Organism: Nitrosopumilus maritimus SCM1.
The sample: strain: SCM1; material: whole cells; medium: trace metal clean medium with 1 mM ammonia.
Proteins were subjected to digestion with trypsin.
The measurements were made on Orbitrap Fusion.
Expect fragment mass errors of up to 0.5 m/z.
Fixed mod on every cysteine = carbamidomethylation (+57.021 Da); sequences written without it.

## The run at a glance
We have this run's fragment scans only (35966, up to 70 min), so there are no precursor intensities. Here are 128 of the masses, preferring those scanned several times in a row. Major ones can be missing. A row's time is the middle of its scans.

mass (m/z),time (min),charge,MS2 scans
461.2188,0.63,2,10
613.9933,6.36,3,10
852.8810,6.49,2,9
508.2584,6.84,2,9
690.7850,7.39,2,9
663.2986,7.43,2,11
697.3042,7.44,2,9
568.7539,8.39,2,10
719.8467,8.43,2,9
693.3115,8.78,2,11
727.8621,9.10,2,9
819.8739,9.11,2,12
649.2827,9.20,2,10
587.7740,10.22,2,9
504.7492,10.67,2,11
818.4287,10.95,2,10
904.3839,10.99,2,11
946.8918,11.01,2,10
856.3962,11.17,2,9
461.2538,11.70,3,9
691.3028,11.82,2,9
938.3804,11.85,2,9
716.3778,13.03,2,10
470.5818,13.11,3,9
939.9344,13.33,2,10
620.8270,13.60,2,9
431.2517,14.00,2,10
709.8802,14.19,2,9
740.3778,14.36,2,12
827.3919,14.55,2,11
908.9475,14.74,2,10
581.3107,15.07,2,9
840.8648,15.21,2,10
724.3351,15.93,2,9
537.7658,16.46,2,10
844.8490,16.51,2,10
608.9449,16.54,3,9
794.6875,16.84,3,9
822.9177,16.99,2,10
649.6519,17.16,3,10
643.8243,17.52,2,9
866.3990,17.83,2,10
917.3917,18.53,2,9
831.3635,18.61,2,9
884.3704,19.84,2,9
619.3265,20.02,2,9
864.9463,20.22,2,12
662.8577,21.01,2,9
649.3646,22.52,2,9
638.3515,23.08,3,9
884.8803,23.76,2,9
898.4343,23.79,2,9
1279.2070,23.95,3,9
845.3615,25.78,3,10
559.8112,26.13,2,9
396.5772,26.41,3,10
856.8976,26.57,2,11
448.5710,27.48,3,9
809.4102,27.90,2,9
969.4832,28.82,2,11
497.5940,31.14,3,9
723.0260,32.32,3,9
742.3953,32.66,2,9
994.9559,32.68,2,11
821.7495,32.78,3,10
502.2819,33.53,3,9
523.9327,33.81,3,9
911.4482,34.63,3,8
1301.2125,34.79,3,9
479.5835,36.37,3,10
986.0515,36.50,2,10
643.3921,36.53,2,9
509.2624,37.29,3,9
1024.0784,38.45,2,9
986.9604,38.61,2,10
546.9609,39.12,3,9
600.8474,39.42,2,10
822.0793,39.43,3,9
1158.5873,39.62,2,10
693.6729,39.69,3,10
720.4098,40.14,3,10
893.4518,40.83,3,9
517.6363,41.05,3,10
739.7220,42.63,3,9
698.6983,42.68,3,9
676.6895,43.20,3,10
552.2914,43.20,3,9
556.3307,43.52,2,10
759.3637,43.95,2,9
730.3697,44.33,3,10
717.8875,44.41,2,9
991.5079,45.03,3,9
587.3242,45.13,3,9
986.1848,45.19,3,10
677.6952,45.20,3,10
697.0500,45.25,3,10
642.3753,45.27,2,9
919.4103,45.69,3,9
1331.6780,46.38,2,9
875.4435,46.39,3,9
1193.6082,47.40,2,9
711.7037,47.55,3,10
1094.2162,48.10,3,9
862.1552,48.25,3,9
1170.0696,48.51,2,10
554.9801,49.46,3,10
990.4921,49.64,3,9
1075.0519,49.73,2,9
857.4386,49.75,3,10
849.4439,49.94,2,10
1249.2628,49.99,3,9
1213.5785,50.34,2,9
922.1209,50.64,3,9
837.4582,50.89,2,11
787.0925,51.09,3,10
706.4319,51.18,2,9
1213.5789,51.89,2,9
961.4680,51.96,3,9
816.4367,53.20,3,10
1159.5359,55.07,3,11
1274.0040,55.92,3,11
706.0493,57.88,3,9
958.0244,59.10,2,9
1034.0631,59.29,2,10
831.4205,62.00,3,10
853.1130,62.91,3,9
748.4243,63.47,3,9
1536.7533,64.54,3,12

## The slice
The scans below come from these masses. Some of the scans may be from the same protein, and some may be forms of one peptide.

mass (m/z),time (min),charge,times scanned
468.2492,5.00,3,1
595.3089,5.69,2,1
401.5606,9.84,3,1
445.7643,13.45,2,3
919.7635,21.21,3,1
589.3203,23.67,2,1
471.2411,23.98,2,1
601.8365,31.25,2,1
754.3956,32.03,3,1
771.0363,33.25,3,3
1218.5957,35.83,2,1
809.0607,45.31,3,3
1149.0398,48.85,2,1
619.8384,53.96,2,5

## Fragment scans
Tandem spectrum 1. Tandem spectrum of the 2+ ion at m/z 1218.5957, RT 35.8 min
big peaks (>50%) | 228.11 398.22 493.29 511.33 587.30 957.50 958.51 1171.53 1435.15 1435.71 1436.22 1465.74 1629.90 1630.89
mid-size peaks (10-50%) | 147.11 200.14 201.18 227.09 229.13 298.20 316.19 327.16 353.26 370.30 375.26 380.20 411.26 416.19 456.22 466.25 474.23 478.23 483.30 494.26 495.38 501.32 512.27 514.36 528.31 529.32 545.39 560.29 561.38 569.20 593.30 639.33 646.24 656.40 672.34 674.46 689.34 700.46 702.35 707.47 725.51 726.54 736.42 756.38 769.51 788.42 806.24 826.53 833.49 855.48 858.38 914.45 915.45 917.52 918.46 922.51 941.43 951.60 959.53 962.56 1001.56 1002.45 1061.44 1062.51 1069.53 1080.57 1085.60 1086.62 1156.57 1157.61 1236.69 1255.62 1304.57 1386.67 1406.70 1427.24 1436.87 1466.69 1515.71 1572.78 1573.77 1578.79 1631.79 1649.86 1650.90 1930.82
Fragment ions: y(1) at 147.11 | b(3) at 327.16 | b(5)-NH3 at 511.33 | b(5)-NH3+i at 512.27 | b(5) at 528.31 | y(5) at 560.29 | b(6)-NH3 at 639.33 | b(6) at 656.40 | y(6)-NH3 at 672.34 | y(6) at 689.34 | b(7)-H2O at 769.51 | y(7) at 788.42 | b(8) at 858.38 | y(8) at 917.52 | y(9) at 1080.57 | b(10) at 1085.60 | y(11) at 1236.69 | y(13) at 1465.74 | y(13)+i at 1466.69 | y(14) at 1578.79 | y(15) at 1649.86 | y(15)+i at 1650.90
Matches:
  LVNNSQMAINDGVYEVEGNLEK 99%
Source protein: indole-3-glycerol-phosphate synthase (Nmar_0914, A9A299)

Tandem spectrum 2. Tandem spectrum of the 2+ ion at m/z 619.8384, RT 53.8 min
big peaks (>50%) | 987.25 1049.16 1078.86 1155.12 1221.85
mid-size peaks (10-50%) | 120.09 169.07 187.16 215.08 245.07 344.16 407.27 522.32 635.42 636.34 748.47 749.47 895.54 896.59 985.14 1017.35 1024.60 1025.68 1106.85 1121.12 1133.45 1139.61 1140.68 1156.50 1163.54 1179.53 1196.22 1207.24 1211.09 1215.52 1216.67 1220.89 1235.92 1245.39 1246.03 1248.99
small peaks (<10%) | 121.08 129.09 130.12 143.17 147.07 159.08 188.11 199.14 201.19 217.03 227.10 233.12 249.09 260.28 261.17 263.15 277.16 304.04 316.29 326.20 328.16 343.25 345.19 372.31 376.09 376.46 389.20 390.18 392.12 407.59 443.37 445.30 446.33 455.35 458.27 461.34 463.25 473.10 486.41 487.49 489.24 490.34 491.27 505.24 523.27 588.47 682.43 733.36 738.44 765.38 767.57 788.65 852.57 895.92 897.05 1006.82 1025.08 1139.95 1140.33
Fragment ions: imm F at 120.09 | y(1)-H2O at 129.09 | y(1)-NH3 at 130.12 | y(1) at 147.07 | a(2) at 187.16 | b(2) at 215.08 | y(2) at 260.28 | a(3) at 316.29 | b(3)-H2O at 326.20 | b(3) at 344.16 | y(3)-H2O at 389.20 | y(3) at 407.27 | a(4) at 463.25 | b(4) at 491.27 | y(4)-NH3 at 505.24 | y(4) at 522.32 | y(4)+i at 523.27 | y(5) at 635.42 | y(5)+i at 636.34 | y(6) at 748.47 | y(6)+i at 749.47 | y(7) at 895.54 | y(8) at 1024.60 | y(9) at 1139.61
Matches:
  VDEFLLDFLK 99%
Source protein: Protein GrpE (Nmar_0095, A9A134)

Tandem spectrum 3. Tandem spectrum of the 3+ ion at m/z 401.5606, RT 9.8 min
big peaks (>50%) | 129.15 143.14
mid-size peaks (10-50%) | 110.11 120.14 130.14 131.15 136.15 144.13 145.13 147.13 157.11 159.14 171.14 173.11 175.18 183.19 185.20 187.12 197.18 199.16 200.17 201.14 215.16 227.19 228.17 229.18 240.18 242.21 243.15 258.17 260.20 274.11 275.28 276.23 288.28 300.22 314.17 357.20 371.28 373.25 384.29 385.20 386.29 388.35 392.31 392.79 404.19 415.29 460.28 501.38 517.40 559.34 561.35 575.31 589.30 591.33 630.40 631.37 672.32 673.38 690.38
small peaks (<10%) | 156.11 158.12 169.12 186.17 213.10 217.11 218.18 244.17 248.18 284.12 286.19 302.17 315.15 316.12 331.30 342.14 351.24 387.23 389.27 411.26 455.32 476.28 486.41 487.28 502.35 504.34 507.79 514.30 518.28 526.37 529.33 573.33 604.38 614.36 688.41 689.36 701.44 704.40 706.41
Fragment ions: y(1)-H2O at 129.15 | a(2) at 143.14 | y(1) at 147.13 | b(2) at 171.14 | y(2) at 275.28 | b(3) at 300.22 | y(8)(3+) at 302.17 | y(3) at 388.35 | y(4) at 501.38 | b(6) at 573.33 | y(5) at 630.40 | y(6) at 701.44
Matches:
  AVESDAELLKK 90%
Source protein: Uncharacterized protein (Nmar_1590, A9A608)

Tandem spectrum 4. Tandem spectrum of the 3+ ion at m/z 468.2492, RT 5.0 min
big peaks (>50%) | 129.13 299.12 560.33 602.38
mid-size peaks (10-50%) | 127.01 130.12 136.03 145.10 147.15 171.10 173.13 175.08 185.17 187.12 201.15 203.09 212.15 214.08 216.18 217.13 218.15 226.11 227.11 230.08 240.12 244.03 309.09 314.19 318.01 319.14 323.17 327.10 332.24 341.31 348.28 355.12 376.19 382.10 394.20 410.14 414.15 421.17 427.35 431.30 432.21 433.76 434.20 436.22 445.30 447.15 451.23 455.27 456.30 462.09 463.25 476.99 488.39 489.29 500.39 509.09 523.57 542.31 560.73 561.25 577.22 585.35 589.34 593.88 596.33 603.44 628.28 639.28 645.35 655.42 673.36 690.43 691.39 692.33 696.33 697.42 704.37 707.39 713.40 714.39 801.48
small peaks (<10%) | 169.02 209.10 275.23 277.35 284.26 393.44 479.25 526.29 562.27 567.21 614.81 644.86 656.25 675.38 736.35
Fragment ions: y(1)-H2O at 129.13 | y(1) at 147.15 | b(2)-H2O at 212.15 | y(2) at 218.15 | y(3)-H2O at 314.19 | y(3) at 332.24 | y(4) at 431.30 | b(4) at 445.30 | y(5) at 488.39 | b(5)-H2O at 542.31 | b(5) at 560.33 | y(6) at 602.38 | y(6)+i at 603.44 | b(6) at 673.36 | b(7) at 801.48
Matches:
  KTQSDIQNGVNAK 99%
Source protein: Protein GrpE (Nmar_0095, A9A134)

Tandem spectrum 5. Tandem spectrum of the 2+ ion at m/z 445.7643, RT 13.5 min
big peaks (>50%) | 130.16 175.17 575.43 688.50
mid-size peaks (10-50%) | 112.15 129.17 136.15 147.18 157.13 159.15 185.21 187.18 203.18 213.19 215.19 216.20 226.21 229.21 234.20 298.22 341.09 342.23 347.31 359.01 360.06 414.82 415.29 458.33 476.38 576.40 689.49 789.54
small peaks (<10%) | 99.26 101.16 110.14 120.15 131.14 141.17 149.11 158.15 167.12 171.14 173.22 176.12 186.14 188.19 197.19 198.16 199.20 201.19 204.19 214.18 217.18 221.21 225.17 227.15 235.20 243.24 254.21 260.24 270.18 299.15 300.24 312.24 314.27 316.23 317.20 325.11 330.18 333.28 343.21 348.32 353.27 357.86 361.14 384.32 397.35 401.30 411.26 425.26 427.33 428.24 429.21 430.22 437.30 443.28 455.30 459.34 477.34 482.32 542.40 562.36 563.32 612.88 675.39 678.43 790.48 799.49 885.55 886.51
Fragment ions: y(1)-H2O at 129.17 | y(1)-NH3 at 130.16 | y(1) at 147.18 | a(2) at 175.17 | b(2)-H2O at 185.21 | b(2) at 203.18 | y(2) at 234.20 | b(3)-H2O at 298.22 | b(3) at 316.23 | y(3) at 347.31 | b(4)-H2O at 397.35 | b(4) at 415.29 | y(4)-H2O at 458.33 | y(4) at 476.38 | y(4)+i at 477.34 | y(5) at 575.43 | y(5)+i at 576.40 | y(6) at 688.50 | y(6)+i at 689.49 | y(7) at 789.54 | y(7)+i at 790.48
Matches:
  TTLVEISK 99%
Source protein: Protein GrpE (Nmar_0095, A9A134)

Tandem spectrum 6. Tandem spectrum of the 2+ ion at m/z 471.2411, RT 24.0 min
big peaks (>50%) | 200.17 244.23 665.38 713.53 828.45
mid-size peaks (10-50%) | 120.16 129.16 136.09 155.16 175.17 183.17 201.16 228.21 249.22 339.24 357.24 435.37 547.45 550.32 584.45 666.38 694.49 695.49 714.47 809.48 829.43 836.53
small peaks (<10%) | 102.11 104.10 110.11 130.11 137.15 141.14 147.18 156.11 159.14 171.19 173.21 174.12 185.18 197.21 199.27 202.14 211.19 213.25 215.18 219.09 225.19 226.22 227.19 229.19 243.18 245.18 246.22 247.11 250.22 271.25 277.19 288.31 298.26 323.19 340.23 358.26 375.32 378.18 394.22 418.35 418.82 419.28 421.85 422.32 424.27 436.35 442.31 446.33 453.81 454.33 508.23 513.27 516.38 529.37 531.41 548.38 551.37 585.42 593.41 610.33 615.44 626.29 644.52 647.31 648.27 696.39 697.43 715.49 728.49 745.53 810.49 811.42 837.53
Fragment ions: imm F at 120.16 | imm Y at 136.09 | y(1) at 175.17 | a(2) at 249.22 | y(2)-NH3 at 271.25 | b(2) at 277.19 | y(2) at 288.31 | y(3) at 435.37 | y(3)+i at 436.35 | y(4) at 550.32 | y(4)+i at 551.37 | y(5)-H2O at 647.31 | y(5) at 665.38 | y(5)+i at 666.38 | y(6)-NH3 at 811.42 | y(6) at 828.45 | y(6)+i at 829.43
Matches:
  IYDDFIR 99%
Source protein: Protein GrpE (Nmar_0095, A9A134)

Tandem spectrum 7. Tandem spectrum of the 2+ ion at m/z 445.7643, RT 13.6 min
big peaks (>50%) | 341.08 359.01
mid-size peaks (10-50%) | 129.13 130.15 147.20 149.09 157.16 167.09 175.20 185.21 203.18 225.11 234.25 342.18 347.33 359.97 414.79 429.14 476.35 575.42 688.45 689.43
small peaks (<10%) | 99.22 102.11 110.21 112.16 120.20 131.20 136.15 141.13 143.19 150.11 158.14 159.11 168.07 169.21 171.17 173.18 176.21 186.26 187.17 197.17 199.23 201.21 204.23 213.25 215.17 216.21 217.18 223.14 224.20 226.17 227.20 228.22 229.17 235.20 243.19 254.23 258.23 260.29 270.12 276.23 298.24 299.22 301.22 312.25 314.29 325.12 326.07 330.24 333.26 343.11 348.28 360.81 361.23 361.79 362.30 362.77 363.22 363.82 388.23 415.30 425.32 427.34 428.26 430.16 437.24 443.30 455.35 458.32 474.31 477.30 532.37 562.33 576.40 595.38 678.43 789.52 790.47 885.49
The same precursor as scan 5 and at about the same time. The peaks in common include that scan's b(4), y(1), y(2), y(3), y(4), y(5), y(6) and y(7).
Fragment ions: y(1)-H2O at 129.13 | y(1)-NH3 at 130.15 | y(1) at 147.20 | a(2) at 175.20 | b(2)-H2O at 185.21 | b(2) at 203.18 | y(2) at 234.25 | b(3)-H2O at 298.24 | y(3) at 347.33 | b(4) at 415.30 | y(4)-H2O at 458.32 | y(4) at 476.35 | y(4)+i at 477.30 | y(5) at 575.42 | y(5)+i at 576.40 | y(6) at 688.45 | y(6)+i at 689.43 | y(7) at 789.52 | y(7)+i at 790.47
Matches:
  TTLVEISK 99%
Source protein: Protein GrpE (Nmar_0095, A9A134)

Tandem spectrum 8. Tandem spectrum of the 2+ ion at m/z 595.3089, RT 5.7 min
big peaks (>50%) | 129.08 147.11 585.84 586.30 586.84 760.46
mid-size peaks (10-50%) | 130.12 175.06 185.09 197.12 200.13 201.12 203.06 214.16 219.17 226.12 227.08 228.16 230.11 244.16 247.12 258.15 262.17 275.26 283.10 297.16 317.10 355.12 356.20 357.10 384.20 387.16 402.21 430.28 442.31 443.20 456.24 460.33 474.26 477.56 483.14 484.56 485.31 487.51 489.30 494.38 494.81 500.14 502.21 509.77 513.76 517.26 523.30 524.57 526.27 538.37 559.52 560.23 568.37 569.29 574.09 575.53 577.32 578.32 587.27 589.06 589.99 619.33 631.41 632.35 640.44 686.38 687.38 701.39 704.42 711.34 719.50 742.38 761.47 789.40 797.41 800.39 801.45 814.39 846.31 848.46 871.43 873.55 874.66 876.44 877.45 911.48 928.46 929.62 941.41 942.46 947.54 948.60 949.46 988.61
Fragment ions: y(1)-H2O at 129.08 | y(1) at 147.11 | a(2) at 175.06 | b(2)-H2O at 185.09 | b(2) at 203.06 | y(2) at 275.26 | b(3) at 317.10 | a(4) at 402.21 | b(4) at 430.28 | y(4)-NH3 or y(8)-H2O(2+) at 485.31 | p-H2O(2+) at 585.84 | y(5) at 631.41 | y(6)-H2O at 742.38 | y(6) at 760.46 | y(6)+i at 761.47 | y(7) at 873.55 | y(7)+i at 874.66
Matches:
  SDNIEEQVKK 99%
Source protein: indole-3-glycerol-phosphate synthase (Nmar_0914, A9A299)

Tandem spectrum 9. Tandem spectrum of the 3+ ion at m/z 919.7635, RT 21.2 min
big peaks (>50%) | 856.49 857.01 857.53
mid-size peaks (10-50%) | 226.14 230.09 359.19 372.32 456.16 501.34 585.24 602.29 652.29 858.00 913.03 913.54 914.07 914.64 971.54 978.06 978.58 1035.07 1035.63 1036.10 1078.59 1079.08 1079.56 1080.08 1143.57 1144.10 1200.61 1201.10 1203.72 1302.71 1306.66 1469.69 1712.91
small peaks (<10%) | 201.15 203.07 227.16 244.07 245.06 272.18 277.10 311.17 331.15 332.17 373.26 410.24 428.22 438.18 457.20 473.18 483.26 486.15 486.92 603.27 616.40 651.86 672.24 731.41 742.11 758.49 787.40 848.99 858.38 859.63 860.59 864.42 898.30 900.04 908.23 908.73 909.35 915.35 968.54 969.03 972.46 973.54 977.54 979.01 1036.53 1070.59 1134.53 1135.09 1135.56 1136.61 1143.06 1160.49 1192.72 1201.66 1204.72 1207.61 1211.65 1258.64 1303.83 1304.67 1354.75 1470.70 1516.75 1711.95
Fragment ions: b(2)-H2O at 226.14 | b(2) at 244.07 | a(3) at 331.15 | b(3) at 359.19 | y(3) at 372.32 | b(4)-NH3 at 456.16 | b(4) at 473.18 | y(4)-H2O at 483.26 | y(4) at 501.34 | b(5)-NH3 at 585.24 | b(5) at 602.29 | b(5)+i at 603.27 | y(5) at 616.40 | y(11)(2+) at 651.86 | b(6)-NH3 at 672.24 | y(6) at 731.41 | y(13)(2+) at 758.49 | b(7)-NH3 at 787.40 | y(15)(2+) at 856.49 | y(7) at 859.63 | y(16)(2+) at 913.03 | b(8)-H2O at 915.35 | y(17)(2+) at 977.54 | y(18)(2+) at 1035.07 | y(19)(2+) at 1078.59 | y(20)(2+) at 1143.06 | b(10) at 1143.57 | y(10) at 1203.72 | y(10)+i at 1204.72 | y(11) at 1302.71 | y(11)+i at 1303.83 | y(15) at 1711.95
Matches:
  [+42.0106]-SNDNESDEIPVNVVTENKDDEPKK 99%
Source protein: Protein GrpE (Nmar_0095, A9A134)

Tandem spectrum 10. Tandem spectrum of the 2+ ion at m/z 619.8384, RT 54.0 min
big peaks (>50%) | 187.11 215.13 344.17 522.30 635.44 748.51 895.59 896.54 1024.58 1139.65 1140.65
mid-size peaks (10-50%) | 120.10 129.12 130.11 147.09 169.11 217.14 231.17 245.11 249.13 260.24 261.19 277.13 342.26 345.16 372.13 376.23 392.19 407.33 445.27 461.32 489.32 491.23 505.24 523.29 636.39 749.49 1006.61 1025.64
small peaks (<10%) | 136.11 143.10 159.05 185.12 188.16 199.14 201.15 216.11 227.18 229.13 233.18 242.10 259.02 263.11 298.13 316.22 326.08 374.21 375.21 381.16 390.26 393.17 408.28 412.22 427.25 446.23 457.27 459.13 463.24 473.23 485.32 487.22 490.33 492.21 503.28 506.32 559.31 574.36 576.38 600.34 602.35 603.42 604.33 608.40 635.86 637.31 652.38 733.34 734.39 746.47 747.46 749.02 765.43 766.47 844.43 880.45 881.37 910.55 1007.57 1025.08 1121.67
Same precursor as scan 2 and at about the same time. Recurring here: that scan's y(2), y(3), y(4), y(5), y(6), y(7), y(8) and y(9).
Fragment ions: imm F at 120.10 | y(1)-H2O at 129.12 | y(1) at 147.09 | a(2) at 187.11 | b(2) at 215.13 | y(2) at 260.24 | a(3) at 316.22 | b(3)-H2O at 326.08 | b(3) at 344.17 | y(3)-NH3 at 390.26 | y(3) at 407.33 | y(3)+i at 408.28 | a(4) at 463.24 | b(4)-H2O at 473.23 | b(4) at 491.23 | b(4)+i at 492.21 | y(4)-NH3 at 505.24 | y(4)-NH3+i at 506.32 | y(4) at 522.30 | y(4)+i at 523.29 | a(5) at 576.38 | b(5) at 604.33 | y(5) at 635.44 | y(6) at 748.51 | y(7) at 895.59 | y(7)+i at 896.54 | y(8)-H2O at 1006.61 | y(8) at 1024.58 | y(9)-H2O at 1121.67 | y(9) at 1139.65 | y(9)+i at 1140.65
Matches:
  VDEFLLDFLK 99%
Source protein: Protein GrpE (Nmar_0095, A9A134)

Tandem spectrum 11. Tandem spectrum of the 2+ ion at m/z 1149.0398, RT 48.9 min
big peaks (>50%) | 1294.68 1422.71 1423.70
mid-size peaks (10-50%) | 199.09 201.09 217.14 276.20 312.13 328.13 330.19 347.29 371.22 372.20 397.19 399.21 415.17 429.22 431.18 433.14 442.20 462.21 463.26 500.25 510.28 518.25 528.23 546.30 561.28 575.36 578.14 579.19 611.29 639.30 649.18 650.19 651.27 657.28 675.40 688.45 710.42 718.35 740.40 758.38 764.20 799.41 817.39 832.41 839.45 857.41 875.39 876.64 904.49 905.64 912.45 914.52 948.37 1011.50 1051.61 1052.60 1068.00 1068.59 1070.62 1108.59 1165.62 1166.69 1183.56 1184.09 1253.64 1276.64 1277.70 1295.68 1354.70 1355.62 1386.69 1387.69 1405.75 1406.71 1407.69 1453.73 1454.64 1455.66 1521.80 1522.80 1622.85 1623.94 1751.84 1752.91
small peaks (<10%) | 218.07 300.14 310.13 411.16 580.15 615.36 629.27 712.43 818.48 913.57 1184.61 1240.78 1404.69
Fragment ions: b(2)-H2O at 199.09 | b(2) at 217.14 | y(2) at 276.20 | b(3)-H2O at 328.13 | y(3)-NH3 at 330.19 | y(3) at 347.29 | b(4)-H2O at 415.17 | b(4) at 433.14 | y(4) at 462.21 | y(4)+i at 463.26 | a(5) at 518.25 | b(5)-H2O at 528.23 | b(5) at 546.30 | y(5) at 575.36 | b(6)-H2O at 657.28 | b(6) at 675.40 | y(6) at 688.45 | b(7)-H2O at 758.38 | y(7) at 817.39 | y(7)+i at 818.48 | b(8)-H2O at 857.41 | b(8) at 875.39 | y(15)(2+) at 876.64 | y(8) at 904.49 | y(8)+i at 905.64 | y(9) at 1051.61 | y(9)+i at 1052.60 | y(10) at 1165.62 | y(10)+i at 1166.69 | y(11)-H2O at 1276.64 | y(11)-H2O+i at 1277.70 | y(11) at 1294.68 | y(11)+i at 1295.68 | y(12)-H2O at 1404.69 | y(12) at 1422.71 | y(12)+i at 1423.70 | y(13) at 1521.80 | y(13)+i at 1522.80 | y(14) at 1622.85 | y(14)+i at 1623.94 | y(15) at 1751.84 | y(15)+i at 1752.91
Matches:
  ESESLETVQENFSELLDAEK 99%
Source protein: Protein GrpE (Nmar_0095, A9A134)

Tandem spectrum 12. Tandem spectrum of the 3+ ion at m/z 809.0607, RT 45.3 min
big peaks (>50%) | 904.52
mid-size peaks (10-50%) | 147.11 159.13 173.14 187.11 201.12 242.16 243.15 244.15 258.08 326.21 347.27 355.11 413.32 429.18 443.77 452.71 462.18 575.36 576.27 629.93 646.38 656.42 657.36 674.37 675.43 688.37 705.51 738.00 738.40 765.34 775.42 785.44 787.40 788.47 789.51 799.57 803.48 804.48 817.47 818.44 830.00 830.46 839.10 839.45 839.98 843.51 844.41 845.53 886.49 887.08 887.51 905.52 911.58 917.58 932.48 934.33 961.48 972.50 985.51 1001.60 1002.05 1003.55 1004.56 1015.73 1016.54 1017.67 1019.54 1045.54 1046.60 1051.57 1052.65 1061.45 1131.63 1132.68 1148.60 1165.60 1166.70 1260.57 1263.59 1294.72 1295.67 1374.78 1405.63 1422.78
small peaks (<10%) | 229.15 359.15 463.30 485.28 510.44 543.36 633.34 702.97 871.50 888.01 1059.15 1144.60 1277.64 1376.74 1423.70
Relative to scan 11, the neutral mass is about 128.10 Da heavier. Shared peaks include scan 11's y(3), y(4), y(5), y(7), y(9), y(10), y(11) and y(12). Moved by the same mass: that scan's b(5) to 674.37 (b(6) here), b(6) to 803.48 (b(7) here), b(8) to 1003.55 (b(9) here).
Fragment ions: y(1) at 147.11 | b(3)(2+) at 173.14 | y(3) at 347.27 | y(4) at 462.18 | y(4)+i at 463.30 | y(5) at 575.36 | a(6) at 646.38 | b(6)-H2O at 656.42 | b(6) at 674.37 | a(7) at 775.42 | b(7)-H2O at 785.44 | b(7) at 803.48 | y(7) at 817.47 | y(7)+i at 818.44 | b(8)-H2O or y(8)-H2O at 886.49 | y(8) or b(8) at 904.52 | b(9)-H2O at 985.51 | b(9) at 1003.55 | b(9)+i at 1004.56 | y(9) at 1051.57 | y(9)+i at 1052.65 | b(10) at 1131.63 | b(10)+i at 1132.68 | y(10) at 1165.60 | y(10)+i at 1166.70 | b(11) at 1260.57 | y(11) at 1294.72 | y(11)+i at 1295.67 | b(12) at 1374.78 | y(12) at 1422.78 | y(12)+i at 1423.70
Matches:
  KESESLETVQENFSELLDAEK 99%
Source protein: Protein GrpE (Nmar_0095, A9A134)

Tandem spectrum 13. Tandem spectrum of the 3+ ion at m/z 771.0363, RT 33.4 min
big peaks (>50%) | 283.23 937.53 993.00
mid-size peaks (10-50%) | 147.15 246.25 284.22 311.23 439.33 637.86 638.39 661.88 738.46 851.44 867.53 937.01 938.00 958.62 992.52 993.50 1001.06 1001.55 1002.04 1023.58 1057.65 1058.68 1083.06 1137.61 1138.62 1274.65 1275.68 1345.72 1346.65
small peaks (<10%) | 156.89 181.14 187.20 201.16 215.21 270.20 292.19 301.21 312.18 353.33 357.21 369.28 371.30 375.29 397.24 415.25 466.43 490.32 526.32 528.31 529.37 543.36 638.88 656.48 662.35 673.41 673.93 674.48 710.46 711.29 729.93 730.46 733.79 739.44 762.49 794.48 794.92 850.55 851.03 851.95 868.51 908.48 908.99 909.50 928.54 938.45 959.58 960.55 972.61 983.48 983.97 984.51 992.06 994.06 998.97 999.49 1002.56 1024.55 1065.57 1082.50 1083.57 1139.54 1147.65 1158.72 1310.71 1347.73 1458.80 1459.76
Fragment ions: y(1) at 147.15 | y(2) at 246.25 | a(2) at 283.23 | b(2) at 311.23 | y(3)-H2O at 357.21 | y(3) at 375.29 | b(3) at 439.33 | y(4) at 490.32 | y(11)(2+) at 637.86 | y(12)(2+) or b(12)(2+) at 673.41 | y(13)(2+) at 729.93 | y(6) at 738.46 | y(6)+i at 739.44 | y(14)(2+) at 794.48 | y(15)(2+) at 851.03 | y(7) at 867.53 | y(7)+i at 868.51 | y(16)(2+) at 908.48 | y(17)(2+) at 937.01 | y(18)-H2O(2+) at 992.06 | y(18)(2+) at 1001.06 | y(9) at 1023.58 | y(19)(2+) at 1082.50 | y(10) at 1137.61 | y(10)+i at 1138.62 | y(11) at 1274.65 | y(11)+i at 1275.68 | y(12) or b(12) at 1345.72 | y(13) at 1458.80 | y(13)+i at 1459.76
Matches:
  FYQGDLEIAHNGVETFDEVK 99%
Source protein: Phosphoglycerate mutase (Nmar_0181, A9A1V6)

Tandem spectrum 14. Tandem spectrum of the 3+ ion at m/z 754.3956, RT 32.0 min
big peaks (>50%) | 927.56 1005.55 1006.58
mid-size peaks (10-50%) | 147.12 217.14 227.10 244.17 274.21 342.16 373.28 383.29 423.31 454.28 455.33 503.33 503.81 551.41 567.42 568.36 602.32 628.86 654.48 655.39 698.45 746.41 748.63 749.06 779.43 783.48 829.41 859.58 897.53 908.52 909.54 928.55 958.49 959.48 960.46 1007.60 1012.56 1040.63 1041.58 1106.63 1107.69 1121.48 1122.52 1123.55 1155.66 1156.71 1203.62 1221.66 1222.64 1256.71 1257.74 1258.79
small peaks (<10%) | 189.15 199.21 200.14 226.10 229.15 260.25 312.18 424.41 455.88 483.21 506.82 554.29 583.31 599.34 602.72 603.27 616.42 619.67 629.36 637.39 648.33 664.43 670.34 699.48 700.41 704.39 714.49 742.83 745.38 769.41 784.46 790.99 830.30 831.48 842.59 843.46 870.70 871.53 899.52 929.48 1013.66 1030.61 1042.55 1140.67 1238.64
Fragment ions: y(1) at 147.12 | b(2)-H2O at 226.10 | b(2) at 244.17 | y(2) at 260.25 | y(3) at 423.31 | b(4) at 454.28 | y(8)(2+) at 503.33 | y(4) at 551.41 | b(5) at 567.42 | b(12)(2+) at 628.86 | b(6)-NH3 at 637.39 | b(6) at 654.48 | y(5) at 664.43 | p-H2O(3+) at 748.63 | y(6) at 779.43 | b(7) at 783.48 | b(7)+i at 784.46 | a(8) at 842.59 | a(9) at 899.52 | y(7) at 908.52 | b(9) at 927.56 | b(9)+i at 928.55 | y(8) at 1005.55 | y(8)+i at 1006.58 | b(10) at 1040.63 | b(10)+i at 1041.58 | y(9) at 1106.63 | y(9)+i at 1107.69 | b(11) at 1155.66 | b(11)+i at 1156.71 | y(10) at 1221.66 | y(10)+i at 1222.64 | b(12)-H2O at 1238.64 | b(12) at 1256.71 | b(12)+i at 1257.74
Matches:
  SRPILSESGIDTPEDIQYLK 99%
Source protein: indole-3-glycerol-phosphate synthase (Nmar_0914, A9A299)

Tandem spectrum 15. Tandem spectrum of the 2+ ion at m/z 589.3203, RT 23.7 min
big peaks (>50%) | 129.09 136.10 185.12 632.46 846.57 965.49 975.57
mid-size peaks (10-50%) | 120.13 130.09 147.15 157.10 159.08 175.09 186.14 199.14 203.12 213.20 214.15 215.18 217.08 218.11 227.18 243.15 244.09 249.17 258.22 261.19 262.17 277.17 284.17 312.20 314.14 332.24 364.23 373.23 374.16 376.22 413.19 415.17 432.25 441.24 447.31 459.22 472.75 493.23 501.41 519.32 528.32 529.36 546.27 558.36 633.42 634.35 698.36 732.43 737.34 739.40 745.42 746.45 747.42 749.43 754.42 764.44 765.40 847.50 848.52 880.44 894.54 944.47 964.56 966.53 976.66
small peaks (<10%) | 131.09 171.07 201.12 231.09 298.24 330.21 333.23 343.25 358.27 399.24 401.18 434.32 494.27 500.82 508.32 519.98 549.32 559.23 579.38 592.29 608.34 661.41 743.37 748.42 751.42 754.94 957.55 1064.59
Fragment ions: y(1)-H2O at 129.09 | y(1) at 147.15 | a(2) at 175.09 | b(2)-H2O at 185.12 | b(2) at 203.12 | y(2) at 262.17 | b(3)-H2O at 314.14 | b(3) at 332.24 | y(3)-NH3 at 358.27 | b(4)-H2O at 415.17 | y(4) at 432.25 | y(5) at 519.32 | b(5)-H2O at 528.32 | b(5) at 546.27 | y(6) at 632.46 | y(6)+i at 633.42 | y(7) at 745.42 | y(8) at 846.57 | y(8)+i at 847.50 | y(9)-H2O at 957.55 | y(9) at 975.57 | y(9)+i at 976.66
Matches:
  TTETILSGIDK 99%
Source protein: indole-3-glycerol-phosphate synthase (Nmar_0914, A9A299)

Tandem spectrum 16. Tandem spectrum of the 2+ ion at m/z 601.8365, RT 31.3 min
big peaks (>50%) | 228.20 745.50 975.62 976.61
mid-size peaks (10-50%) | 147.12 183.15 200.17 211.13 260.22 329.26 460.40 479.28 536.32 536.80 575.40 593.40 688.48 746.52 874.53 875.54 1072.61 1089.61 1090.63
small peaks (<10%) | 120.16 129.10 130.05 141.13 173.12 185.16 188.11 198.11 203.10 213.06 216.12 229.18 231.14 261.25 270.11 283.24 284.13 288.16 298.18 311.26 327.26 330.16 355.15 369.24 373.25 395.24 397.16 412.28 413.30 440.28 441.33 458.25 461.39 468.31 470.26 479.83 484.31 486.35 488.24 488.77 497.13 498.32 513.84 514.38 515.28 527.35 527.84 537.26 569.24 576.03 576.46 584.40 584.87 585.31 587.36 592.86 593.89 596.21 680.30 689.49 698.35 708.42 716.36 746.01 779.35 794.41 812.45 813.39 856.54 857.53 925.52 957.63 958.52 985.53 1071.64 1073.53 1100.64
Fragment ions: y(1) at 147.12 | a(2) at 200.17 | b(2)-NH3 at 211.13 | b(2) at 228.20 | y(2) at 260.22 | b(3)-H2O at 311.26 | b(3) at 329.26 | y(3) or y(7)(2+) at 373.25 | b(4)-H2O at 440.28 | b(4) at 458.25 | y(4) at 460.40 | y(4)+i at 461.39 | y(9)-H2O(2+) at 479.28 | b(5)-NH3 at 498.32 | y(10)-H2O(2+) at 536.32 | y(5) at 575.40 | p-H2O(2+) at 592.86 | y(6) at 688.48 | y(6)+i at 689.49 | y(7) at 745.50 | b(8)-H2O at 812.45 | b(8)-NH3 at 813.39 | y(8)-H2O at 856.54 | y(8) at 874.53 | y(8)+i at 875.54 | b(9)-H2O at 925.52 | y(9)-H2O at 957.63 | y(9)-NH3 at 958.52 | y(9) at 975.62 | y(9)+i at 976.61 | y(10)-H2O at 1071.64 | y(10)-NH3 at 1072.61 | y(10)-NH3+i at 1073.53 | y(10) at 1089.61 | y(10)+i at 1090.63
Matches:
  INTEGLDSILK 99%
Source protein: Protein GrpE (Nmar_0095, A9A134)

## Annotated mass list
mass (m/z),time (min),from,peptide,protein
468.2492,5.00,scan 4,KTQSDIQNGVNAK,Protein GrpE (A9A134)
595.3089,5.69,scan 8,SDNIEEQVKK,indole-3-glycerol-phosphate synthase (A9A299)
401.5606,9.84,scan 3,AVESDAELLKK,Uncharacterized protein (A9A608)
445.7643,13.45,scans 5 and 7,TTLVEISK,Protein GrpE (A9A134)
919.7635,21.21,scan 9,[+42.0106]-SNDNESDEIPVNVVTENKDDEPKK,Protein GrpE (A9A134)
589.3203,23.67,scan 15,TTETILSGIDK,indole-3-glycerol-phosphate synthase (A9A299)
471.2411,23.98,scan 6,IYDDFIR,Protein GrpE (A9A134)
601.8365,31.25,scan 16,INTEGLDSILK,Protein GrpE (A9A134)
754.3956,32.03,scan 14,SRPILSESGIDTPEDIQYLK,indole-3-glycerol-phosphate synthase (A9A299)
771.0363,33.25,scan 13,FYQGDLEIAHNGVETFDEVK,Phosphoglycerate mutase (A9A1V6)
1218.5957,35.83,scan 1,LVNNSQMAINDGVYEVEGNLEK,indole-3-glycerol-phosphate synthase (A9A299)
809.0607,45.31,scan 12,KESESLETVQENFSELLDAEK,Protein GrpE (A9A134)
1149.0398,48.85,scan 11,ESESLETVQENFSELLDAEK,Protein GrpE (A9A134)
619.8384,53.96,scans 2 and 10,VDEFLLDFLK,Protein GrpE (A9A134)

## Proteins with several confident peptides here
- Scans 1, 8, 14 and 15: 4 peptides of indole-3-glycerol-phosphate synthase (Nmar_0914, A9A299). These scans cover residues 9-30, 198-228 and 244-253 of its 258 residues.
- Scans 2, 4, 5, 6, 7, 9, 10, 11, 12 and 16: 8 peptides of Protein GrpE (Nmar_0095, A9A134). These scans cover residues 2-45, 68-97, 107-117 and 176-183 of its 187 residues.